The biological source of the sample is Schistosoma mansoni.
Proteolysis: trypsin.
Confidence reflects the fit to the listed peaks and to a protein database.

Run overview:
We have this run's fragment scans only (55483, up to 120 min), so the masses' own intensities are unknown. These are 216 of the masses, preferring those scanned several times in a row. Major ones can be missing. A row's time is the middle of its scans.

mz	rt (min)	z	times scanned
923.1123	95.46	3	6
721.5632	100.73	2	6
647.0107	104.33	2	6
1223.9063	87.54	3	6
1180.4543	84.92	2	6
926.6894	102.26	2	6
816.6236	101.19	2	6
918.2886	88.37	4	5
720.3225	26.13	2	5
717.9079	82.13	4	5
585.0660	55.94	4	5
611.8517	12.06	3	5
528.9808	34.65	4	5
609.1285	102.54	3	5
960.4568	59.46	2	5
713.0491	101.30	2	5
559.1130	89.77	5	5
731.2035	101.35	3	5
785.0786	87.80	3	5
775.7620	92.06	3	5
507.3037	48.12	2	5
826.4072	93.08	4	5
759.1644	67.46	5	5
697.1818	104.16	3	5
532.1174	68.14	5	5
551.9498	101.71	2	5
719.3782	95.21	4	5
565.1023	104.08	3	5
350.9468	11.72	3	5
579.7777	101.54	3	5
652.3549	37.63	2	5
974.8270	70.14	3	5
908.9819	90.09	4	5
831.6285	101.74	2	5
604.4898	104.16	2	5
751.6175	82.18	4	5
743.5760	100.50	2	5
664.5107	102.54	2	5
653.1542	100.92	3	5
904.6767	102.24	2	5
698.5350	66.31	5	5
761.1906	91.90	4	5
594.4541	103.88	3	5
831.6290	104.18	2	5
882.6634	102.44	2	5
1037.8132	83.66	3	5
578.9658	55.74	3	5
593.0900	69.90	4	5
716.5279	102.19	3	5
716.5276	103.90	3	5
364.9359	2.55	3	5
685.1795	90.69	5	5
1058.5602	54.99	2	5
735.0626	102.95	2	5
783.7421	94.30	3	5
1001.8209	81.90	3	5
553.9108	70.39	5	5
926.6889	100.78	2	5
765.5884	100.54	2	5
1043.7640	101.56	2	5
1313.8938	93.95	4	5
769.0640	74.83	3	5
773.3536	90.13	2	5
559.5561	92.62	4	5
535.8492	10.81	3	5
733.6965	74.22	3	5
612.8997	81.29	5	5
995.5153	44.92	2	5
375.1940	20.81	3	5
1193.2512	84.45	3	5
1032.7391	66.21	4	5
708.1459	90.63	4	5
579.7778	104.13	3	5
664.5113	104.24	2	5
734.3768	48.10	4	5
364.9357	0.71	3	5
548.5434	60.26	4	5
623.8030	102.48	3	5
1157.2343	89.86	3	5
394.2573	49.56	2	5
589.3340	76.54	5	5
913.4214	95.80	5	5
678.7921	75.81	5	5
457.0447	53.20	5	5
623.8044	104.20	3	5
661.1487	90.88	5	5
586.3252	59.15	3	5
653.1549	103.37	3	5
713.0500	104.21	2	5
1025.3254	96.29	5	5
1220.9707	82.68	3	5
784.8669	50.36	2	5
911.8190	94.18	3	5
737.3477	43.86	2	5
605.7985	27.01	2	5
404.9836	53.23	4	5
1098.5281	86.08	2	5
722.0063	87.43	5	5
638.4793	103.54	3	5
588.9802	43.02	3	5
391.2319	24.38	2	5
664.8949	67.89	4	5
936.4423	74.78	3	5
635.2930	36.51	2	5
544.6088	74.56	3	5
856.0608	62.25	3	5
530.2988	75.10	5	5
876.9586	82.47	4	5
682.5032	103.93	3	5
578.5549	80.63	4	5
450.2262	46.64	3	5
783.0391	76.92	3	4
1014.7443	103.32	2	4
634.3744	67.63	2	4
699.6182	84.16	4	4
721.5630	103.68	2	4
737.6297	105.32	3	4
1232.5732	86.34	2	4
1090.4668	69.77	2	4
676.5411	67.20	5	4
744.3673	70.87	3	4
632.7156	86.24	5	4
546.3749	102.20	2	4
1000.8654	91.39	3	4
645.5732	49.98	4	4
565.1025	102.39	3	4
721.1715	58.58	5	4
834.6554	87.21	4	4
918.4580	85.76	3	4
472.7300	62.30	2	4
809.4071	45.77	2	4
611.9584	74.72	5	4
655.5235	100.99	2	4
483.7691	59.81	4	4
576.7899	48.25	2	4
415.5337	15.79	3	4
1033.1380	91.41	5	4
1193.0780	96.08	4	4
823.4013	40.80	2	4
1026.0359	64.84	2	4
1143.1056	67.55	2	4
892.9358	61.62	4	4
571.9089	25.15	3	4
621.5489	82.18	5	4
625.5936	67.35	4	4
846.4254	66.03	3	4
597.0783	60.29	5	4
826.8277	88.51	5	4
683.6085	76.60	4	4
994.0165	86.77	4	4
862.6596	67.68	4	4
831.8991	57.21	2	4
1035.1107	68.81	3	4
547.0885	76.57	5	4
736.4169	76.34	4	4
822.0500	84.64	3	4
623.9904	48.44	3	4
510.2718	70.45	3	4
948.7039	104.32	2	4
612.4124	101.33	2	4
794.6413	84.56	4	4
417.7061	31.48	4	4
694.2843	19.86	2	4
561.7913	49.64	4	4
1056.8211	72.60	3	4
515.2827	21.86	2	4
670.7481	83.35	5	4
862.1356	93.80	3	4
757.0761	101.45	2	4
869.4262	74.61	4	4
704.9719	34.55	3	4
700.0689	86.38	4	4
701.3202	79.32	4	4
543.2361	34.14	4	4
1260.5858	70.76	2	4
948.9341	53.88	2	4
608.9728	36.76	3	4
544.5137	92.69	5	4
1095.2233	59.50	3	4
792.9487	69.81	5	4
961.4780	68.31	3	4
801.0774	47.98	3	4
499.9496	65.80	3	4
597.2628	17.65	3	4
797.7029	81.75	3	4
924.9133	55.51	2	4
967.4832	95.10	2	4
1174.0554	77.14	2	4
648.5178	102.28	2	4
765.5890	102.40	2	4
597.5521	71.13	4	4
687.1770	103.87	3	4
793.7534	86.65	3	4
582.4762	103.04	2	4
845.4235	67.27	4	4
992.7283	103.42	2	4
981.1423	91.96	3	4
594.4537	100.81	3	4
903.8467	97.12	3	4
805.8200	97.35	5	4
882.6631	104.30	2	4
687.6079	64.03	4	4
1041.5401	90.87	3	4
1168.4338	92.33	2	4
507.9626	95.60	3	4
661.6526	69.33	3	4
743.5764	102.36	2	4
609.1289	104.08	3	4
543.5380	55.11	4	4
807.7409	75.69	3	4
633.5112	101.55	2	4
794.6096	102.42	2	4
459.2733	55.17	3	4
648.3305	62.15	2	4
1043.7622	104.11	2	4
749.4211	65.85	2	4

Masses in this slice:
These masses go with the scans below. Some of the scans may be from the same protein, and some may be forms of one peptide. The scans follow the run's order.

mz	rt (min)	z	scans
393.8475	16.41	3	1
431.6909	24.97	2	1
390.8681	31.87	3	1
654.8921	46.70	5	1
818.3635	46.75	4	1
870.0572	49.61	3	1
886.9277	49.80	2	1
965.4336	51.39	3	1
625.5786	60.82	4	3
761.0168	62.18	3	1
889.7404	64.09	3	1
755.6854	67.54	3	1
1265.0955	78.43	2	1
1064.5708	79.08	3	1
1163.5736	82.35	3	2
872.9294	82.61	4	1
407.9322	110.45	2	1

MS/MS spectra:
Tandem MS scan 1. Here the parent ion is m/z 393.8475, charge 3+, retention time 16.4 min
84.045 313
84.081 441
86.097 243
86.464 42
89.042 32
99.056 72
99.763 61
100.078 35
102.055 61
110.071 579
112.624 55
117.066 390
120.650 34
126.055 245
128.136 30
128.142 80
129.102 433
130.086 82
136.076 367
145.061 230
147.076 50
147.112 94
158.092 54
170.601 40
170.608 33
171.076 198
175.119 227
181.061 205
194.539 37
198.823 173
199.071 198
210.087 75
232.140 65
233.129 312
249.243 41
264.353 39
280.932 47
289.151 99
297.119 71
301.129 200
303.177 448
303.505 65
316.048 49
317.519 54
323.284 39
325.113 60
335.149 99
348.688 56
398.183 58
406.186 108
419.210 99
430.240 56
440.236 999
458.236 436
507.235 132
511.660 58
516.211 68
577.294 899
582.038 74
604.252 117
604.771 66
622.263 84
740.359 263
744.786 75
Proposed peptide: [-17.0265]-QSGSPYHHAGR
Probability: 0.99
Source protein: Putative dnaj homolog subfamily B member 2, 6, 8 (G4VPH9)
Fragment annotation:
84.045 313 a(1)
84.081 441 ?
86.097 243 ?
86.464 42 ?
89.042 32 ?
99.056 72 ?
99.763 61 ?
100.078 35 ?
102.055 61 ?
110.071 579 H immonium
112.624 55 ?
117.066 390 internal SG-CO
120.650 34 ?
126.055 245 ?
128.136 30 ?
128.142 80 ?
129.102 433 ?
130.086 82 ?
136.076 367 Y immonium
145.061 230 internal SG
147.076 50 ?
147.112 94 ?
158.092 54 y(1)-NH3
170.601 40 ?
170.608 33 ?
171.076 198 a(2)
175.119 227 y(1)
181.061 205 b(2)-H2O
194.539 37 ?
198.823 173 ?
199.071 198 b(2)
210.087 75 ?
232.140 65 y(2)
233.129 312 ?
249.243 41 ?
264.353 39 ?
280.932 47 ?
289.151 99 y(5)²⁺
297.119 71 ?
301.129 200 internal YH
303.177 448 y(3)
303.505 65 ?
316.048 49 ?
317.519 54 ?
323.284 39 ?
325.113 60 b(4)-H2O
335.149 99 ?
348.688 56 ?
398.183 58 internal PYH
406.186 108 ?
419.210 99 y(7)²⁺
430.240 56 ?
440.236 999 y(4)
458.236 436 ?
507.235 132 ?
511.660 58 ?
516.211 68 ?
577.294 899 y(5)
582.038 74 ?
604.252 117 ?
604.771 66 ?
622.263 84 ?
740.359 263 y(6)
744.786 75 ?

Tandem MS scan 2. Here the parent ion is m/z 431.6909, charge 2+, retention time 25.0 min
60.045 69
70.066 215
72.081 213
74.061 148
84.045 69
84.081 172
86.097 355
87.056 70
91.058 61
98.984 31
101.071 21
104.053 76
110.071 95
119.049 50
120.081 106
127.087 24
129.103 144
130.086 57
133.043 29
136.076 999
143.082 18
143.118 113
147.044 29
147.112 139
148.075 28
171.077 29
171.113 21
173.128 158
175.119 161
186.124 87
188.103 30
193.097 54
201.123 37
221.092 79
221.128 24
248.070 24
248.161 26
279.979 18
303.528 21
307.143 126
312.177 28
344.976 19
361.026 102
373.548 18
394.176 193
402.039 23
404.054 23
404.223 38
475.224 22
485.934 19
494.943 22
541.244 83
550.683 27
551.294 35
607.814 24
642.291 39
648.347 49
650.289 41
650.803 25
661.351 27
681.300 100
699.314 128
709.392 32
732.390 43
Proposed peptide: YGTFSC[+57.0215]K
Probability: 0.99
Source protein: Transmembrane protein (A0A5K4F5Z0)
Fragment annotation:
60.045 69 S immonium
70.066 215 ?
72.081 213 ?
74.061 148 T immonium
84.045 69 ?
84.081 172 K-NH3 immonium
86.097 355 ?
87.056 70 ?
91.058 61 ?
98.984 31 ?
101.071 21 ?
104.053 76 ?
110.071 95 ?
119.049 50 ?
120.081 106 F immonium
127.087 24 ?
129.103 144 y(1)-H2O
130.086 57 y(1)-NH3
133.043 29 C(cam) immonium
136.076 999 Y immonium
143.082 18 ?
143.118 113 ?
147.044 29 ?
147.112 139 y(1)
148.075 28 ?
171.077 29 ?
171.113 21 ?
173.128 158 ?
175.119 161 ?
186.124 87 ?
188.103 30 ?
193.097 54 a(2)
201.123 37 ?
221.092 79 b(2)
221.128 24 ?
248.070 24 ?
248.161 26 ?
279.979 18 ?
303.528 21 ?
307.143 126 y(2)
312.177 28 ?
344.976 19 ?
361.026 102 ?
373.548 18 ?
394.176 193 y(3)
402.039 23 ?
404.054 23 ?
404.223 38 ?
475.224 22 ?
485.934 19 ?
494.943 22 ?
541.244 83 y(4)
550.683 27 ?
551.294 35 ?
607.814 24 ?
642.291 39 y(5)
648.347 49 ?
650.289 41 ?
650.803 25 ?
661.351 27 ?
681.300 100 y(6)-H2O
699.314 128 y(6)
709.392 32 ?
732.390 43 ?

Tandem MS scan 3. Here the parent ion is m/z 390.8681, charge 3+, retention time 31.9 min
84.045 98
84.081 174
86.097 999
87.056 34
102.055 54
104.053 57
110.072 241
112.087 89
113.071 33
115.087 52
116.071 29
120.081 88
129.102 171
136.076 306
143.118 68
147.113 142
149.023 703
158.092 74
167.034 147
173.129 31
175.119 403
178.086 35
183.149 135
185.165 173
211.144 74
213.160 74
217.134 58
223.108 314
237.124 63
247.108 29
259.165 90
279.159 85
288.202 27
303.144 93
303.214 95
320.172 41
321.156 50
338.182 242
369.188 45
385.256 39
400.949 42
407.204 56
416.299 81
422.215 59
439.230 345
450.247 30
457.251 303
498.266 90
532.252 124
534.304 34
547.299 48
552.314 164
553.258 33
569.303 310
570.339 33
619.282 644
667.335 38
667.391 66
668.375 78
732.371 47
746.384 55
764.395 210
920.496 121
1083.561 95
Proposed peptide: SYRPDLTYR
Probability: 0.99
Source protein: Expressed conserved protein (G4LX32)
Fragment annotation:
84.045 98 ?
84.081 174 ?
86.097 999 L/I immonium
87.056 34 ?
102.055 54 ?
104.053 57 ?
110.072 241 ?
112.087 89 R-NH3 immonium
113.071 33 ?
115.087 52 ?
116.071 29 ?
120.081 88 ?
129.102 171 ?
136.076 306 Y immonium
143.118 68 ?
147.113 142 ?
149.023 703 ?
158.092 74 y(1)-NH3
167.034 147 ?
173.129 31 ?
175.119 403 y(1)
178.086 35 ?
183.149 135 ?
185.165 173 ?
211.144 74 ?
213.160 74 ?
217.134 58 ?
223.108 314 a(2)
237.124 63 ?
247.108 29 ?
259.165 90 ?
279.159 85 ?
288.202 27 ?
303.144 93 ?
303.214 95 ?
320.172 41 y(2)-H2O
321.156 50 y(2)-NH3
338.182 242 y(2)
369.188 45 internal RPD
385.256 39 ?
400.949 42 ?
407.204 56 b(3)
416.299 81 ?
422.215 59 ?
439.230 345 y(3)
450.247 30 ?
457.251 303 ?
498.266 90 ?
532.252 124 internal YRPD
534.304 34 y(4)-H2O
547.299 48 ?
552.314 164 y(4)
553.258 33 ?
569.303 310 ?
570.339 33 ?
619.282 644 b(5)
667.335 38 y(5)
667.391 66 ?
668.375 78 ?
732.371 47 b(6)
746.384 55 y(6)-H2O
764.395 210 y(6)
920.496 121 y(7)
1083.561 95 y(8)

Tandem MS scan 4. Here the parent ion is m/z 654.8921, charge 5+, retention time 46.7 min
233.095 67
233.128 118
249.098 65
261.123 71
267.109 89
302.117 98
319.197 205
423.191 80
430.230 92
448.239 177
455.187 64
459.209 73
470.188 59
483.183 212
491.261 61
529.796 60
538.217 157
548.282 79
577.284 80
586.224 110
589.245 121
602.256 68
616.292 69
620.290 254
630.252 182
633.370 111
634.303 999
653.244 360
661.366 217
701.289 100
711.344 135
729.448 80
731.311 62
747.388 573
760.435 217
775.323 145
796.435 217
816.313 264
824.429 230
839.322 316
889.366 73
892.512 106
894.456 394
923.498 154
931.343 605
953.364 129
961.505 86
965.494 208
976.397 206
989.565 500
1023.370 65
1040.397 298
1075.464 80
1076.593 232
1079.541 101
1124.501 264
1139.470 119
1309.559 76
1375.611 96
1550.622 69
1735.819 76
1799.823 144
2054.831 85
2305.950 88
Proposed peptide: DTEHFADDPNRHDIEFDHNAFLGEETAK
Probability: 0.99
Source protein: Reticulocalbin-3 (A0A3Q0KPD3)
Fragment annotation:
233.095 67 ?
233.128 118 ?
249.098 65 internal EH-H2O
261.123 71 ?
267.109 89 internal EH
302.117 98 ?
319.197 205 y(3)
423.191 80 ?
430.230 92 y(4)-H2O
448.239 177 y(4)
455.187 64 a(4)
459.209 73 ?
470.188 59 ?
483.183 212 b(4)
491.261 61 ?
529.796 60 ?
538.217 157 ?
548.282 79 ?
577.284 80 y(5)
586.224 110 ?
589.245 121 ?
602.256 68 a(5)
616.292 69 y(6)-H2O
620.290 254 internal PNRHD
630.252 182 b(5)
633.370 111 ?
634.303 999 y(6)
653.244 360 ?
661.366 217 ?
701.289 100 b(6)
711.344 135 ?
729.448 80 ?
731.311 62 b(18)³⁺
747.388 573 y(7)
760.435 217 ?
775.323 145 ?
796.435 217 ?
816.313 264 b(7)
824.429 230 ?
839.322 316 ?
889.366 73 ?
892.512 106 ?
894.456 394 y(8)
923.498 154 ?
931.343 605 b(8)
953.364 129 ?
961.505 86 ?
965.494 208 y(9)
976.397 206 ?
989.565 500 ?
1023.370 65 ?
1040.397 298 ?
1075.464 80 ?
1076.593 232 ?
1079.541 101 y(10)
1124.501 264 ?
1139.470 119 ?
1309.559 76 ?
1375.611 96 ?
1550.622 69 b(13)
1735.819 76 ?
1799.823 144 ?
2054.831 85 b(17)
2305.950 88 b(19)

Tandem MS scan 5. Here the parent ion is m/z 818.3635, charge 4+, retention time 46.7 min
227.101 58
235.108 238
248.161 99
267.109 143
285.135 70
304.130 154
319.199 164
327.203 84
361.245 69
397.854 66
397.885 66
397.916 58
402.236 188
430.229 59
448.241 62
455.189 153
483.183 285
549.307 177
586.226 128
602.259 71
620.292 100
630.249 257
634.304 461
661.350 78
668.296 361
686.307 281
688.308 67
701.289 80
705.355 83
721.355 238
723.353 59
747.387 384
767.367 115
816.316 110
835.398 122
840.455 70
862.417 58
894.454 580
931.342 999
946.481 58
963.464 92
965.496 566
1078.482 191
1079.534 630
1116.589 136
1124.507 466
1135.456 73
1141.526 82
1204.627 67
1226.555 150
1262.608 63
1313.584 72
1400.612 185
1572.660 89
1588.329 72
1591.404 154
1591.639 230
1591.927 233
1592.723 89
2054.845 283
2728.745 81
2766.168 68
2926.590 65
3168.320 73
Same neutral mass as scan 4, in a different charge state and at about the same time. Shared peaks include scan 4's b(17), y(3), y(4), y(6), y(7), y(8), y(9) and y(10).
Proposed peptide: DTEHFADDPNRHDIEFDHNAFLGEETAK
Probability: 0.90
Source protein: Reticulocalbin-3 (A0A3Q0KPD3)
Fragment annotation:
227.101 58 ?
235.108 238 ?
248.161 99 ?
267.109 143 internal EH
285.135 70 internal HF
304.130 154 ?
319.199 164 y(3)
327.203 84 ?
361.245 69 ?
397.854 66 ?
397.885 66 ?
397.916 58 ?
402.236 188 ?
430.229 59 y(4)-H2O
448.241 62 y(4)
455.189 153 a(4)
483.183 285 b(4)
549.307 177 ?
586.226 128 ?
602.259 71 a(5)
620.292 100 internal PNRHD
630.249 257 b(5)
634.304 461 y(6)
661.350 78 ?
668.296 361 ?
686.307 281 ?
688.308 67 ?
701.289 80 b(6)
705.355 83 ?
721.355 238 ?
723.353 59 ?
747.387 384 y(7)
767.367 115 ?
816.316 110 b(7)
835.398 122 ?
840.455 70 ?
862.417 58 ?
894.454 580 y(8)
931.342 999 b(8)
946.481 58 ?
963.464 92 ?
965.496 566 y(9)
1078.482 191 ?
1079.534 630 y(10)
1116.589 136 ?
1124.507 466 ?
1135.456 73 ?
1141.526 82 ?
1204.627 67 ?
1226.555 150 ?
1262.608 63 ?
1313.584 72 ?
1400.612 185 ?
1572.660 89 ?
1588.329 72 ?
1591.404 154 ?
1591.639 230 ?
1591.927 233 ?
1592.723 89 ?
2054.845 283 b(17)
2728.745 81 ?
2766.168 68 ?
2926.590 65 ?
3168.320 73 ?

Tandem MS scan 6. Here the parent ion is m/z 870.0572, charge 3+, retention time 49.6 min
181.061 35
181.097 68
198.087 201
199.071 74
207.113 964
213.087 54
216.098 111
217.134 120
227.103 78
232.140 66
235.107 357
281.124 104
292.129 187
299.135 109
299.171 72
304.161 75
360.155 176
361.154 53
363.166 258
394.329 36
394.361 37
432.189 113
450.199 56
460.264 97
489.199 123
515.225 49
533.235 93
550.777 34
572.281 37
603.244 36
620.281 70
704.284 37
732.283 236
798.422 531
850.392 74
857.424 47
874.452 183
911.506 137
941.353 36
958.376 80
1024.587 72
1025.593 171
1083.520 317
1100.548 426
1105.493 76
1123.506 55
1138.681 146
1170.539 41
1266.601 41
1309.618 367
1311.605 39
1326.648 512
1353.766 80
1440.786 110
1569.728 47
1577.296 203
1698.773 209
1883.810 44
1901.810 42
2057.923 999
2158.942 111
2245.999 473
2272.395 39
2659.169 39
Proposed peptide: AYQSTPFDENEPEPEWVERER
Probability: 0.99
Source protein: Reticulocalbin-3 (A0A3Q0KPD3)
Fragment annotation:
181.061 35 ?
181.097 68 ?
198.087 201 internal QS-H2O
199.071 74 ?
207.113 964 a(2)
213.087 54 ?
216.098 111 internal QS
217.134 120 ?
227.103 78 internal EP
232.140 66 ?
235.107 357 b(2)
281.124 104 ?
292.129 187 internal YQ
299.135 109 ?
299.171 72 ?
304.161 75 y(2)
360.155 176 internal PFD
361.154 53 ?
363.166 258 b(3)
394.329 36 ?
394.361 37 ?
432.189 113 b(4)-H2O
450.199 56 b(4)
460.264 97 y(3)
489.199 123 internal PFDE
515.225 49 ?
533.235 93 b(5)-H2O
550.777 34 y(8)²⁺
572.281 37 y(4)-NH3
603.244 36 internal PFDEN
620.281 70 ?
704.284 37 ?
732.283 236 internal PFDENE
798.422 531 ?
850.392 74 ?
857.424 47 y(6)-NH3
874.452 183 y(6)
911.506 137 ?
941.353 36 ?
958.376 80 ?
1024.587 72 ?
1025.593 171 ?
1083.520 317 y(8)-NH3
1100.548 426 y(8)
1105.493 76 ?
1123.506 55 y(18)²⁺
1138.681 146 ?
1170.539 41 ?
1266.601 41 ?
1309.618 367 y(10)-NH3
1311.605 39 ?
1326.648 512 y(10)
1353.766 80 ?
1440.786 110 ?
1569.728 47 y(12)
1577.296 203 ?
1698.773 209 y(13)
1883.810 44 ?
1901.810 42 ?
2057.923 999 y(16)
2158.942 111 ?
2245.999 473 y(18)
2272.395 39 ?
2659.169 39 ?
Probably mixed in: NALSSQIIIPQNQVGR (2+), giving y(2) 232.140, b(3) 299.171, y(7) 798.422, y(8) 911.506, y(9) 1024.587

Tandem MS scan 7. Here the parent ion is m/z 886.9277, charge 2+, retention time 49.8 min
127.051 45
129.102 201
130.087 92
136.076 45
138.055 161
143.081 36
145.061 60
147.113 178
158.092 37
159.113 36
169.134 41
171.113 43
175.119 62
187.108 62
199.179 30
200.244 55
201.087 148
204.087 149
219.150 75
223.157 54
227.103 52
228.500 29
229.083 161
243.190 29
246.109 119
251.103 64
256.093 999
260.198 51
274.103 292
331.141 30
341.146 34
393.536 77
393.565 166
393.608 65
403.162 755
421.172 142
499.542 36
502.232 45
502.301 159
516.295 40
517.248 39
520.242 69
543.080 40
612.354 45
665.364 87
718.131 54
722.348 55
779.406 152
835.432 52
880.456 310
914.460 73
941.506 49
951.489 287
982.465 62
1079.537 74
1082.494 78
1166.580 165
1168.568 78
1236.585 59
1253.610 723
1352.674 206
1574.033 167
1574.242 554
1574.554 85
Proposed peptide: [+57.0215]-DTFVSSQATNYGNALK
Probability: 0.65
Source protein: Reticulocalbin-3 (A0A3Q0KPD3), if the peptide is right
Fragment annotation:
127.051 45 ?
129.102 201 y(1)-H2O
130.087 92 y(1)-NH3
136.076 45 Y immonium
138.055 161 ?
143.081 36 ?
145.061 60 a(1)
147.113 178 y(1)
158.092 37 ?
159.113 36 internal VS-CO
169.134 41 ?
171.113 43 ?
175.119 62 ?
187.108 62 internal VS
199.179 30 ?
200.244 55 ?
201.087 148 ?
204.087 149 ?
219.150 75 ?
223.157 54 ?
227.103 52 ?
228.500 29 ?
229.083 161 ?
243.190 29 ?
246.109 119 a(2)
251.103 64 ?
256.093 999 b(2)-H2O
260.198 51 y(2)
274.103 292 b(2)
331.141 30 ?
341.146 34 ?
393.536 77 ?
393.565 166 ?
393.608 65 ?
403.162 755 b(3)-H2O
421.172 142 b(3)
499.542 36 ?
502.232 45 b(4)-H2O
502.301 159 y(5)
516.295 40 ?
517.248 39 ?
520.242 69 b(4)
543.080 40 ?
612.354 45 ?
665.364 87 y(6)
718.131 54 ?
722.348 55 ?
779.406 152 y(7)
835.432 52 ?
880.456 310 y(8)
914.460 73 ?
941.506 49 ?
951.489 287 y(9)
982.465 62 ?
1079.537 74 y(10)
1082.494 78 ?
1166.580 165 y(11)
1168.568 78 ?
1236.585 59 y(12)-NH3
1253.610 723 y(12)
1352.674 206 y(13)
1574.033 167 ?
1574.242 554 ?
1574.554 85 ?

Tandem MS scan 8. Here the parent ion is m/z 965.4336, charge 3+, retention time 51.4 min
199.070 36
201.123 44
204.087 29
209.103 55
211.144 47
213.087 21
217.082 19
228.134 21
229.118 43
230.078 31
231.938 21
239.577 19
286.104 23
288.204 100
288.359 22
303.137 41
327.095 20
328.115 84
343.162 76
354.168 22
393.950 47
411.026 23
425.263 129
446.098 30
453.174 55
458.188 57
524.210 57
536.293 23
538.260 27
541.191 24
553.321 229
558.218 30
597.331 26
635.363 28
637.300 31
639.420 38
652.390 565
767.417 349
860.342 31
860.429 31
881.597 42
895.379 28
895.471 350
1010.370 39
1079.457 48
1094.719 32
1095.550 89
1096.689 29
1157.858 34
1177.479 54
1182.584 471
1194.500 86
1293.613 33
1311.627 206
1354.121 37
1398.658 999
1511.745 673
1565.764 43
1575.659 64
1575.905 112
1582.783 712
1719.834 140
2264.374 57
Proposed peptide: [+42.0106]-M[+15.9949]LDNDNVDEAHALSESEAQDVQHLR
Probability: 0.99
Source protein: Fas-associated factor-related (G4V6D7)
Fragment annotation:
199.070 36 internal SE-H2O
201.123 44 internal LS
204.087 29 ?
209.103 55 internal AH
211.144 47 ?
213.087 21 ?
217.082 19 internal SE
228.134 21 internal VQ
229.118 43 internal LD
230.078 31 internal DN
231.938 21 ?
239.577 19 ?
286.104 23 ?
288.204 100 y(2)
288.359 22 ?
303.137 41 b(2)
327.095 20 ?
328.115 84 ?
343.162 76 internal LDN
354.168 22 b(3)-CH4SO
393.950 47 ?
411.026 23 ?
425.263 129 y(3)
446.098 30 ?
453.174 55 internal DEAH
458.188 57 internal LDND
524.210 57 ?
536.293 23 y(4)-NH3
538.260 27 ?
541.191 24 ?
553.321 229 y(4)
558.218 30 ?
597.331 26 ?
635.363 28 y(5)-NH3
637.300 31 ?
639.420 38 ?
652.390 565 y(5)
767.417 349 y(6)
860.342 31 b(7)
860.429 31 y(15)²⁺
881.597 42 ?
895.379 28 ?
895.471 350 y(7)
1010.370 39 ?
1079.457 48 ?
1094.719 32 ?
1095.550 89 y(9)
1096.689 29 ?
1157.858 34 ?
1177.479 54 ?
1182.584 471 y(10)
1194.500 86 ?
1293.613 33 y(11)-H2O
1311.627 206 y(11)
1354.121 37 ?
1398.658 999 y(12)
1511.745 673 y(13)
1565.764 43 y(14)-NH3
1575.659 64 ?
1575.905 112 ?
1582.783 712 y(14)
1719.834 140 y(15)
2264.374 57 ?

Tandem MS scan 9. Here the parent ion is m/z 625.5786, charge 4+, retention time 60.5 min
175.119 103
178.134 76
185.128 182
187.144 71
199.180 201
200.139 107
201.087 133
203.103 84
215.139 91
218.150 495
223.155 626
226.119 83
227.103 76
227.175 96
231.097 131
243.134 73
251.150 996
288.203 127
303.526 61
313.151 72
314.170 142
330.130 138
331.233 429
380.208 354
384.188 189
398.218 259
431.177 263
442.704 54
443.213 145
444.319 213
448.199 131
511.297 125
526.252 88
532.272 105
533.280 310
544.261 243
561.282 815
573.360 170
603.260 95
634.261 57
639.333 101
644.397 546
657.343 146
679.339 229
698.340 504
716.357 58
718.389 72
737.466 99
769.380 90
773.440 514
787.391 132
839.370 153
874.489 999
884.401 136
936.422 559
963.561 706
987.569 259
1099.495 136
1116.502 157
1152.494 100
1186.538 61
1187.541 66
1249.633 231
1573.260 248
Proposed peptide: HLFYHADTNKDGLLTEAEIIAK
Probability: 0.99
Source protein: Reticulocalbin-3 (A0A3Q0KPD3)
Fragment annotation:
175.119 103 ?
178.134 76 ?
185.128 182 internal IA
187.144 71 internal LT-CO
199.180 201 internal LL-CO
200.139 107 y(2)-H2O
201.087 133 internal EA
203.103 84 internal TE-CO
215.139 91 internal LT
218.150 495 y(2)
223.155 626 a(2)
226.119 83 ?
227.103 76 ?
227.175 96 internal LL
231.097 131 internal TE
243.134 73 internal EI
251.150 996 b(2)
288.203 127 ?
303.526 61 ?
313.151 72 ?
314.170 142 internal AEI
330.130 138 internal EAE
331.233 429 y(3)
380.208 354 b(3)-H2O
384.188 189 ?
398.218 259 b(3)
431.177 263 internal TEAE
442.704 54 b(7)²⁺
443.213 145 internal EAEI
444.319 213 y(4)
448.199 131 internal FYH
511.297 125 ?
526.252 88 ?
532.272 105 ?
533.280 310 ?
544.261 243 ?
561.282 815 b(4)
573.360 170 y(5)
603.260 95 ?
634.261 57 ?
639.333 101 ?
644.397 546 y(6)
657.343 146 ?
679.339 229 ?
698.340 504 b(5)
716.357 58 ?
718.389 72 ?
737.466 99 ?
769.380 90 b(6)
773.440 514 y(7)
787.391 132 ?
839.370 153 ?
874.489 999 y(8)
884.401 136 b(7)
936.422 559 ?
963.561 706 ?
987.569 259 y(9)
1099.495 136 b(9)
1116.502 157 ?
1152.494 100 ?
1186.538 61 ?
1187.541 66 ?
1249.633 231 ?
1573.260 248 ?

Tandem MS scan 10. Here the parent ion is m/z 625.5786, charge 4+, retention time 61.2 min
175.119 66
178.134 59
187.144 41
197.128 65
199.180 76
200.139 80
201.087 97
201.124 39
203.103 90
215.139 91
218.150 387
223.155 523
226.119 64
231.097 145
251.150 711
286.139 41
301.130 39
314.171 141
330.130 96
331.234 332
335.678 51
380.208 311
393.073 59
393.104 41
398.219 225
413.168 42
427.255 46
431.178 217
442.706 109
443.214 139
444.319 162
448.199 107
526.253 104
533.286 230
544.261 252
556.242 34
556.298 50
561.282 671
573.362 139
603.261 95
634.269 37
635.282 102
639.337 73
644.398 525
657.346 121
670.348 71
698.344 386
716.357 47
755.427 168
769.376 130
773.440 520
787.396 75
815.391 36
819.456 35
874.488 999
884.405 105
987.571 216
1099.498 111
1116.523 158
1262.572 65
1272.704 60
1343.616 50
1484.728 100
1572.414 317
The same precursor as scan 9. Recurring here: scan 9's y(2), y(3), y(4), y(5), y(6), y(7), y(8) and y(9).
Proposed peptide: HLFYHADTNKDGLLTEAEIIAK
Probability: 0.99
Source protein: Reticulocalbin-3 (A0A3Q0KPD3)
Fragment annotation:
175.119 66 ?
178.134 59 ?
187.144 41 internal LT-CO
197.128 65 internal LT-H2O
199.180 76 ?
200.139 80 y(2)-H2O
201.087 97 internal EA
201.124 39 y(2)-NH3
203.103 90 internal TE-CO
215.139 91 internal LT
218.150 387 y(2)
223.155 523 a(2)
226.119 64 ?
231.097 145 internal TE
251.150 711 b(2)
286.139 41 internal DGL
301.130 39 internal YH
314.171 141 internal AEI
330.130 96 internal EAE
331.234 332 y(3)
335.678 51 ?
380.208 311 b(3)-H2O
393.073 59 ?
393.104 41 ?
398.219 225 b(3)
413.168 42 ?
427.255 46 internal AEII
431.178 217 internal TEAE
442.706 109 b(7)²⁺
443.214 139 internal EAEI
444.319 162 y(4)
448.199 107 internal FYH
526.253 104 ?
533.286 230 a(4)
544.261 252 ?
556.242 34 ?
556.298 50 ?
561.282 671 b(4)
573.362 139 y(5)
603.261 95 ?
634.269 37 ?
635.282 102 ?
639.337 73 ?
644.398 525 y(6)
657.346 121 ?
670.348 71 a(5)
698.344 386 b(5)
716.357 47 ?
755.427 168 y(7)-H2O
769.376 130 b(6)
773.440 520 y(7)
787.396 75 ?
815.391 36 ?
819.456 35 ?
874.488 999 y(8)
884.405 105 b(7)
987.571 216 y(9)
1099.498 111 b(9)
1116.523 158 ?
1262.572 65 ?
1272.704 60 y(12)
1343.616 50 ?
1484.728 100 ?
1572.414 317 ?

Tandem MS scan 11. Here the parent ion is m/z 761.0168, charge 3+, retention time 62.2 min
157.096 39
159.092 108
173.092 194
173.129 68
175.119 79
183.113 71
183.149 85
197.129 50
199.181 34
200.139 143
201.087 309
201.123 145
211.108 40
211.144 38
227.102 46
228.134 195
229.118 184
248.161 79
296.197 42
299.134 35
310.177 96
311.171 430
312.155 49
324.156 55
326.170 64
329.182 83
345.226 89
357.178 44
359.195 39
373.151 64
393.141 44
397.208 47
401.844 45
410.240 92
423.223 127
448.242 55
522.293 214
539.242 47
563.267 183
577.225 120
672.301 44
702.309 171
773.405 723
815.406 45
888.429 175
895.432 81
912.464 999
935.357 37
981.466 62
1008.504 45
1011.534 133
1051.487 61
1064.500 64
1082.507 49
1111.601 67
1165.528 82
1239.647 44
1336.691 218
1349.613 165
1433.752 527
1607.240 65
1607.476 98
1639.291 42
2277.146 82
Proposed peptide: AEVGEWIM[+15.9949]PSNYDPIDAETK
Probability: 0.99
Source protein: Reticulocalbin-3 (A0A3Q0KPD3)
Fragment annotation:
157.096 39 ?
159.092 108 W immonium
173.092 194 a(2)
173.129 68 ?
175.119 79 ?
183.113 71 ?
183.149 85 ?
197.129 50 ?
199.181 34 ?
200.139 143 ?
201.087 309 b(2)
201.123 145 ?
211.108 40 ?
211.144 38 ?
227.102 46 ?
228.134 195 ?
229.118 184 ?
248.161 79 y(2)
296.197 42 ?
299.134 35 internal PSN
310.177 96 ?
311.171 430 ?
312.155 49 ?
324.156 55 ?
326.170 64 internal DPI
329.182 83 ?
345.226 89 ?
357.178 44 b(4)
359.195 39 y(3)-H2O
373.151 64 internal GEW
393.141 44 internal NYD
397.208 47 internal PIDA
401.844 45 ?
410.240 92 ?
423.223 127 ?
448.242 55 y(4)
522.293 214 ?
539.242 47 ?
563.267 183 y(5)
577.225 120 internal PSNYD
672.301 44 b(6)
702.309 171 ?
773.405 723 y(7)
815.406 45 ?
888.429 175 y(8)
895.432 81 ?
912.464 999 ?
935.357 37 ?
981.466 62 ?
1008.504 45 ?
1011.534 133 ?
1051.487 61 y(9)
1064.500 64 ?
1082.507 49 ?
1111.601 67 ?
1165.528 82 y(10)
1239.647 44 ?
1336.691 218 ?
1349.613 165 y(12)
1433.752 527 ?
1607.240 65 ?
1607.476 98 ?
1639.291 42 ?
2277.146 82 ?
Probably mixed in: NLTVFNGTPPEVVPHFADVAR (3+), giving y(1) 175.119, b(2) 228.134, b(3) 329.182, y(3) 345.226, y(8) 912.464, y(9) 1011.534, y(11) 1239.647, y(13) 1433.752

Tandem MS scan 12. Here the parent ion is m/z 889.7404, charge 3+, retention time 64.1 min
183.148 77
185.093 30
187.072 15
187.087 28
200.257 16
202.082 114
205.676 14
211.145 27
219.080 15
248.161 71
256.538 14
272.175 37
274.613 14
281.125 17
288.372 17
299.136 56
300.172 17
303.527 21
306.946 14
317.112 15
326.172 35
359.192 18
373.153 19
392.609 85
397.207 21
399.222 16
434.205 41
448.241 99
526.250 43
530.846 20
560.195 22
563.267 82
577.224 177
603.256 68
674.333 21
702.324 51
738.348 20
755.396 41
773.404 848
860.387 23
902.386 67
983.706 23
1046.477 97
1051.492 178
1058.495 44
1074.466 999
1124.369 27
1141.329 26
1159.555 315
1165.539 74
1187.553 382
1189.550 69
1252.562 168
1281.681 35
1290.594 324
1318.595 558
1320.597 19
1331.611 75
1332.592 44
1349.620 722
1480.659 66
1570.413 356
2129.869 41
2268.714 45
Against scan 11, the neutral mass is about 386.17 Da heavier. Shared peaks include that scan's y(2), y(4), y(5), y(7), y(9), y(10) and y(12).
Proposed peptide: MDRAEVGEWIMPSNYDPIDAETK
Probability: 0.99
Source protein: Reticulocalbin-3 (A0A3Q0KPD3)
Fragment annotation:
183.148 77 internal PI-CO
185.093 30 internal PS
187.072 15 internal GE
187.087 28 ?
200.257 16 ?
202.082 114 internal SN
205.676 14 ?
211.145 27 internal PI
219.080 15 a(2)
248.161 71 y(2)
256.538 14 ?
272.175 37 internal WI-CO
274.613 14 ?
281.125 17 internal PSN-H2O
288.372 17 ?
299.136 56 internal PSN
300.172 17 internal WI
303.527 21 ?
306.946 14 ?
317.112 15 ?
326.172 35 internal DPI
359.192 18 y(3)-H2O
373.153 19 internal GEW
392.609 85 ?
397.207 21 internal PIDA
399.222 16 ?
434.205 41 ?
448.241 99 y(4)
526.250 43 y(9)²⁺
530.846 20 ?
560.195 22 ?
563.267 82 y(5)
577.224 177 internal PSNYD
603.256 68 b(5)
674.333 21 a(6)
702.324 51 b(6)
738.348 20 ?
755.396 41 y(7)-H2O
773.404 848 y(7)
860.387 23 ?
902.386 67 ?
983.706 23 ?
1046.477 97 a(9)
1051.492 178 y(9)
1058.495 44 ?
1074.466 999 b(9)
1124.369 27 ?
1141.329 26 ?
1159.555 315 a(10)
1165.539 74 y(10)
1187.553 382 b(10)
1189.550 69 ?
1252.562 168 y(11)
1281.681 35 ?
1290.594 324 a(11)
1318.595 558 b(11)
1320.597 19 ?
1331.611 75 y(12)-H2O
1332.592 44 y(12)-NH3
1349.620 722 y(12)
1480.659 66 y(13)
1570.413 356 ?
2129.869 41 ?
2268.714 45 ?

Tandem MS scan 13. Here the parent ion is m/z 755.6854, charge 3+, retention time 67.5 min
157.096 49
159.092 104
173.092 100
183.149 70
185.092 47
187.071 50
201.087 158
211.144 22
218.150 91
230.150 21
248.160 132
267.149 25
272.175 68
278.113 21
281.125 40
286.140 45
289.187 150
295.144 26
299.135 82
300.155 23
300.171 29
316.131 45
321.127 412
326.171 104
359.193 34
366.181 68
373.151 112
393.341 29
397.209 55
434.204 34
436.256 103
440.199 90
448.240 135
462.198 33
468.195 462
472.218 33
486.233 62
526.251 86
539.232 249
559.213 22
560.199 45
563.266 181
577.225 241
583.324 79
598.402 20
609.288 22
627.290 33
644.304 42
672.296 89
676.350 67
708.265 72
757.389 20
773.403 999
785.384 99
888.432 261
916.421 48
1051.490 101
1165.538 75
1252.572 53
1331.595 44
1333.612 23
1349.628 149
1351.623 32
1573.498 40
Compared with scan 11, this peptide measures about 15.99 Da lighter. The peaks in common include that scan's y(2), y(4), y(5), y(7), y(8), y(9), y(10) and y(12).
Proposed peptide: AEVGEWIMPSNYDPIDAETK
Probability: 0.99
Source protein: Reticulocalbin-3 (A0A3Q0KPD3)
Fragment annotation:
157.096 49 internal VG
159.092 104 W immonium
173.092 100 a(2)
183.149 70 internal PI-CO
185.092 47 internal PS
187.071 50 internal GE
201.087 158 b(2)
211.144 22 internal PI
218.150 91 ?
230.150 21 y(2)-H2O
248.160 132 y(2)
267.149 25 ?
272.175 68 internal WI-CO
278.113 21 internal NY
281.125 40 internal PSN-H2O
286.140 45 internal EVG
289.187 150 ?
295.144 26 ?
299.135 82 internal PSN
300.155 23 b(3)
300.171 29 internal WI
316.131 45 internal EW
321.127 412 ?
326.171 104 internal DPI
359.193 34 y(3)-H2O
366.181 68 ?
373.151 112 internal GEW
393.341 29 ?
397.209 55 internal PIDA
434.204 34 ?
436.256 103 ?
440.199 90 ?
448.240 135 y(4)
462.198 33 internal PSNY
468.195 462 ?
472.218 33 internal VGEW
486.233 62 internal GEWI
526.251 86 y(9)²⁺
539.232 249 ?
559.213 22 ?
560.199 45 ?
563.266 181 y(5)
577.225 241 internal PSNYD
583.324 79 ?
598.402 20 ?
609.288 22 ?
627.290 33 ?
644.304 42 a(6)
672.296 89 b(6)
676.350 67 y(6)
708.265 72 ?
757.389 20 a(7)
773.403 999 y(7)
785.384 99 b(7)
888.432 261 y(8)
916.421 48 b(8)
1051.490 101 y(9)
1165.538 75 y(10)
1252.572 53 y(11)
1331.595 44 ?
1333.612 23 ?
1349.628 149 y(12)
1351.623 32 ?
1573.498 40 ?

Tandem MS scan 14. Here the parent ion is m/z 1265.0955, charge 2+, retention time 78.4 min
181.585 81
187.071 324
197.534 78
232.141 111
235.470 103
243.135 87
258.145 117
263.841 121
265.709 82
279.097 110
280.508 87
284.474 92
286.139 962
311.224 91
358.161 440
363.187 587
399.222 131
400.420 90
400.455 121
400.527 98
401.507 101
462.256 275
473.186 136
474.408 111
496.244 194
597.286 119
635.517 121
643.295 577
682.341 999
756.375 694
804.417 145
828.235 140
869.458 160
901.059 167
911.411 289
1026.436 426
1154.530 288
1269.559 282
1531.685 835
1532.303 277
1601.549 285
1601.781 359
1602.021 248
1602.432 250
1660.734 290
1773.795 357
Proposed peptide: DAVIDELLEYVDKDNDGYVSEK
Probability: 0.99
Source protein: Reticulocalbin-3 (A0A3Q0KPD3)
Fragment annotation:
181.585 81 ?
187.071 324 b(2)
197.534 78 ?
232.141 111 ?
235.470 103 ?
243.135 87 internal EL
258.145 117 a(3)
263.841 121 ?
265.709 82 ?
279.097 110 ?
280.508 87 ?
284.474 92 ?
286.139 962 b(3)
311.224 91 ?
358.161 440 internal IDE
363.187 587 y(3)
399.222 131 b(4)
400.420 90 ?
400.455 121 ?
400.527 98 ?
401.507 101 ?
462.256 275 y(4)
473.186 136 ?
474.408 111 ?
496.244 194 b(5)-H2O
597.286 119 ?
635.517 121 ?
643.295 577 b(6)
682.341 999 y(6)
756.375 694 b(7)
804.417 145 ?
828.235 140 ?
869.458 160 b(8)
901.059 167 ?
911.411 289 y(8)
1026.436 426 y(9)
1154.530 288 y(10)
1269.559 282 y(11)
1531.685 835 y(13)
1532.303 277 ?
1601.549 285 ?
1601.781 359 ?
1602.021 248 ?
1602.432 250 ?
1660.734 290 y(14)
1773.795 357 ?

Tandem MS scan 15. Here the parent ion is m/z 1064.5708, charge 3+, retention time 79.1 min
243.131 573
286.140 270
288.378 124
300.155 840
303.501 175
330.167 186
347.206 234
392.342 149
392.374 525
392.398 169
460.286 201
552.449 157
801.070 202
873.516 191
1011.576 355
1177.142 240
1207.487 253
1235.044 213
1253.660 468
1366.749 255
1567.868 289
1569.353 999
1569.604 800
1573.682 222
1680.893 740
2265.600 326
Proposed peptide: IEGVLESSELVNQLNSILNEHQTAIITAR
Probability: 0.90
Source protein: Fas-associated factor-related (G4V6D7)
Fragment annotation:
243.131 573 b(2)
286.140 270 internal EGV
288.378 124 ?
300.155 840 b(3)
303.501 175 ?
330.167 186 internal LES
347.206 234 y(3)
392.342 149 ?
392.374 525 ?
392.398 169 ?
460.286 201 y(4)
552.449 157 ?
801.070 202 ?
873.516 191 y(8)
1011.576 355 ?
1177.142 240 ?
1207.487 253 ?
1235.044 213 ?
1253.660 468 y(11)
1366.749 255 y(12)
1567.868 289 ?
1569.353 999 ?
1569.604 800 ?
1573.682 222 ?
1680.893 740 y(15)
2265.600 326 ?

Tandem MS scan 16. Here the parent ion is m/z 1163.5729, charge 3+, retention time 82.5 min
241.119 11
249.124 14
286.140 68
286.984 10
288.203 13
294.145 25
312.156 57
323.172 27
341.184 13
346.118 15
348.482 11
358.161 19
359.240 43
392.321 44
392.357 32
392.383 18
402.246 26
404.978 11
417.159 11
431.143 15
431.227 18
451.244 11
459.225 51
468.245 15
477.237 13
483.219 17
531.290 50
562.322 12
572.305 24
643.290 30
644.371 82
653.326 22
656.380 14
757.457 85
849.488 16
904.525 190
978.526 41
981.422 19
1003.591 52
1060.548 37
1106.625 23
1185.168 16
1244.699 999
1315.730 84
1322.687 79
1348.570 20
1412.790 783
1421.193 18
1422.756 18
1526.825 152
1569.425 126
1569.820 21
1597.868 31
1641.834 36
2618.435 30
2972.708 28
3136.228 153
Compared with scan 14, this peptide measures about 959.52 Da heavier. Shared peaks include that scan's b(3) and b(6). Shifted by that mass: scan 14's y(3) to 1322.687 (y(11) here), y(6) to 1641.834 (y(14) here).
Proposed peptide: DAVIDELLEYVDKDNDGYVSEKEYLVDLAR
Probability: 0.90
Source protein: Reticulocalbin-3 (A0A3Q0KPD3)
Fragment annotation:
241.119 11 ?
249.124 14 ?
286.140 68 b(3)
286.984 10 ?
288.203 13 ?
294.145 25 ?
312.156 57 ?
323.172 27 ?
341.184 13 ?
346.118 15 ?
348.482 11 ?
358.161 19 ?
359.240 43 y(3)
392.321 44 ?
392.357 32 ?
392.383 18 ?
402.246 26 ?
404.978 11 ?
417.159 11 ?
431.143 15 ?
431.227 18 ?
451.244 11 ?
459.225 51 ?
468.245 15 ?
477.237 13 ?
483.219 17 ?
531.290 50 ?
562.322 12 ?
572.305 24 ?
643.290 30 b(6)
644.371 82 ?
653.326 22 y(11)-NH3²⁺
656.380 14 ?
757.457 85 ?
849.488 16 y(7)
904.525 190 ?
978.526 41 y(8)
981.422 19 ?
1003.591 52 ?
1060.548 37 ?
1106.625 23 y(9)
1185.168 16 ?
1244.699 999 ?
1315.730 84 ?
1322.687 79 y(11)
1348.570 20 ?
1412.790 783 ?
1421.193 18 ?
1422.756 18 ?
1526.825 152 ?
1569.425 126 ?
1569.820 21 ?
1597.868 31 ?
1641.834 36 y(14)
2618.435 30 ?
2972.708 28 ?
3136.228 153 ?
Probably mixed in: EVTFLNDC[+57.0215]VGPDVVNAC[+57.0215]ANPAPGSVFLLENLR (3+), giving y(2) 288.203, y(3) 402.246, b(4) 477.237, y(4) 531.290, y(5) 644.371, y(6) 757.457, y(7) 904.525, y(8) 1003.591, y(11) 1244.699, y(12) 1315.730, y(13) 1412.790, y(14) 1526.825, y(15) 1597.868

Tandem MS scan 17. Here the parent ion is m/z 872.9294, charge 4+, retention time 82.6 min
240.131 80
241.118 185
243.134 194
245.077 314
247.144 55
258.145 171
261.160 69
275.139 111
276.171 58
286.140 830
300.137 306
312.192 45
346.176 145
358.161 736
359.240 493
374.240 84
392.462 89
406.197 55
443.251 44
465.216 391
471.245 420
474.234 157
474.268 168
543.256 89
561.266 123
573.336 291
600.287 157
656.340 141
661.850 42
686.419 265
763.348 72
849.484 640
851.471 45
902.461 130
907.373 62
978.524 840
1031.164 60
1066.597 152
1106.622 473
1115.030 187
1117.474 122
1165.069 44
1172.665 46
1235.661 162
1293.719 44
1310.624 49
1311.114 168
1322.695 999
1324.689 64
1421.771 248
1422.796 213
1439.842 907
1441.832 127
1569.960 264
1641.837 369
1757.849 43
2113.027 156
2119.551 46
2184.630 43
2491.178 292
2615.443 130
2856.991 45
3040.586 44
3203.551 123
The same neutral mass as scan 16, in a different charge state and at about the same time. The peaks in common include scan 16's b(3), y(3), y(7), y(8), y(9), y(11) and y(14).
Proposed peptide: DAVIDELLEYVDKDNDGYVSEKEYLVDLAR
Probability: 0.99
Source protein: Reticulocalbin-3 (A0A3Q0KPD3)
Fragment annotation:
240.131 80 ?
241.118 185 ?
243.134 194 internal EL
245.077 314 internal DE
247.144 55 ?
258.145 171 a(3)
261.160 69 ?
275.139 111 ?
276.171 58 ?
286.140 830 b(3)
300.137 306 ?
312.192 45 ?
346.176 145 ?
358.161 736 internal IDE
359.240 493 y(3)
374.240 84 ?
392.462 89 ?
406.197 55 internal LEY
443.251 44 ?
465.216 391 ?
471.245 420 internal IDEL
474.234 157 ?
474.268 168 y(4)
543.256 89 ?
561.266 123 ?
573.336 291 y(5)
600.287 157 ?
656.340 141 ?
661.850 42 y(11)²⁺
686.419 265 y(6)
763.348 72 ?
849.484 640 y(7)
851.471 45 ?
902.461 130 ?
907.373 62 ?
978.524 840 y(8)
1031.164 60 ?
1066.597 152 ?
1106.622 473 y(9)
1115.030 187 y(19)²⁺
1117.474 122 ?
1165.069 44 ?
1172.665 46 ?
1235.661 162 y(10)
1293.719 44 ?
1310.624 49 y(22)²⁺
1311.114 168 ?
1322.695 999 y(11)
1324.689 64 ?
1421.771 248 y(12)
1422.796 213 ?
1439.842 907 ?
1441.832 127 ?
1569.960 264 ?
1641.837 369 y(14)
1757.849 43 ?
2113.027 156 ?
2119.551 46 ?
2184.630 43 ?
2491.178 292 y(21)
2615.443 130 ?
2856.991 45 ?
3040.586 44 ?
3203.551 123 y(27)

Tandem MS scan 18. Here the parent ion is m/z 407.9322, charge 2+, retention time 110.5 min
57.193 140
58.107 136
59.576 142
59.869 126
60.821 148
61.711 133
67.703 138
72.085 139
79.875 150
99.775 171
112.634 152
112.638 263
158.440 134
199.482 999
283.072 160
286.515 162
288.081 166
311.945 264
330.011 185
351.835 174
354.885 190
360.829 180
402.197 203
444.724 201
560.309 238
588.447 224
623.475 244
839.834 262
Proposed peptide: unknown

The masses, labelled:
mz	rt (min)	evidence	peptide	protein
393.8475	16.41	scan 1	[-17.0265]-QSGSPYHHAGR	Putative dnaj homolog subfamily B member 2, 6, 8 (G4VPH9)
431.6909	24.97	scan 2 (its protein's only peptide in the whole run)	YGTFSC[+57.0215]K	Transmembrane protein (A0A5K4F5Z0) (rests on one peptide)
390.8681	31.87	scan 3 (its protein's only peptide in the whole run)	SYRPDLTYR	Expressed conserved protein (G4LX32) (rests on one peptide)
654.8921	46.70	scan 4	DTEHFADDPNRHDIEFDHNAFLGEETAK	Reticulocalbin-3 (A0A3Q0KPD3)
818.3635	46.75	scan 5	DTEHFADDPNRHDIEFDHNAFLGEETAK	Reticulocalbin-3 (A0A3Q0KPD3)
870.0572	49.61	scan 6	AYQSTPFDENEPEPEWVERER	Reticulocalbin-3 (A0A3Q0KPD3)
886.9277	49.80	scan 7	[+57.0215]-DTFVSSQATNYGNALK (uncertain)	Reticulocalbin-3 (A0A3Q0KPD3), if the peptide is right
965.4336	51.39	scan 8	[+42.0106]-M[+15.9949]LDNDNVDEAHALSESEAQDVQHLR	Fas-associated factor-related (G4V6D7)
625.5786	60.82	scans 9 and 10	HLFYHADTNKDGLLTEAEIIAK	Reticulocalbin-3 (A0A3Q0KPD3)
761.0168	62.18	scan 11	AEVGEWIM[+15.9949]PSNYDPIDAETK	Reticulocalbin-3 (A0A3Q0KPD3)
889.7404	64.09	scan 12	MDRAEVGEWIMPSNYDPIDAETK	Reticulocalbin-3 (A0A3Q0KPD3)
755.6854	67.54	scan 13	AEVGEWIMPSNYDPIDAETK	Reticulocalbin-3 (A0A3Q0KPD3)
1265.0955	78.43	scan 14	DAVIDELLEYVDKDNDGYVSEK	Reticulocalbin-3 (A0A3Q0KPD3)
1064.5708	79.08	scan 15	IEGVLESSELVNQLNSILNEHQTAIITAR	Fas-associated factor-related (G4V6D7)
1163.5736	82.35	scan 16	DAVIDELLEYVDKDNDGYVSEKEYLVDLAR	Reticulocalbin-3 (A0A3Q0KPD3)
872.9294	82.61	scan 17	DAVIDELLEYVDKDNDGYVSEKEYLVDLAR	Reticulocalbin-3 (A0A3Q0KPD3)
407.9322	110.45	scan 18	unknown	-

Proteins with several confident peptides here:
- Scans 4, 5, 6, 9, 10, 11, 12, 13, 14, 16 and 17: 7 peptides of Reticulocalbin-3 (A0A3Q0KPD3). These scans cover residues 32-59, 191-241 and 256-300 of its 322 residues. Scan 7 may belong here too.
- Scans 8 and 15: 2 peptides of Fas-associated factor-related (G4V6D7). These scans cover residues 1-25 and 289-317 of its 513 residues.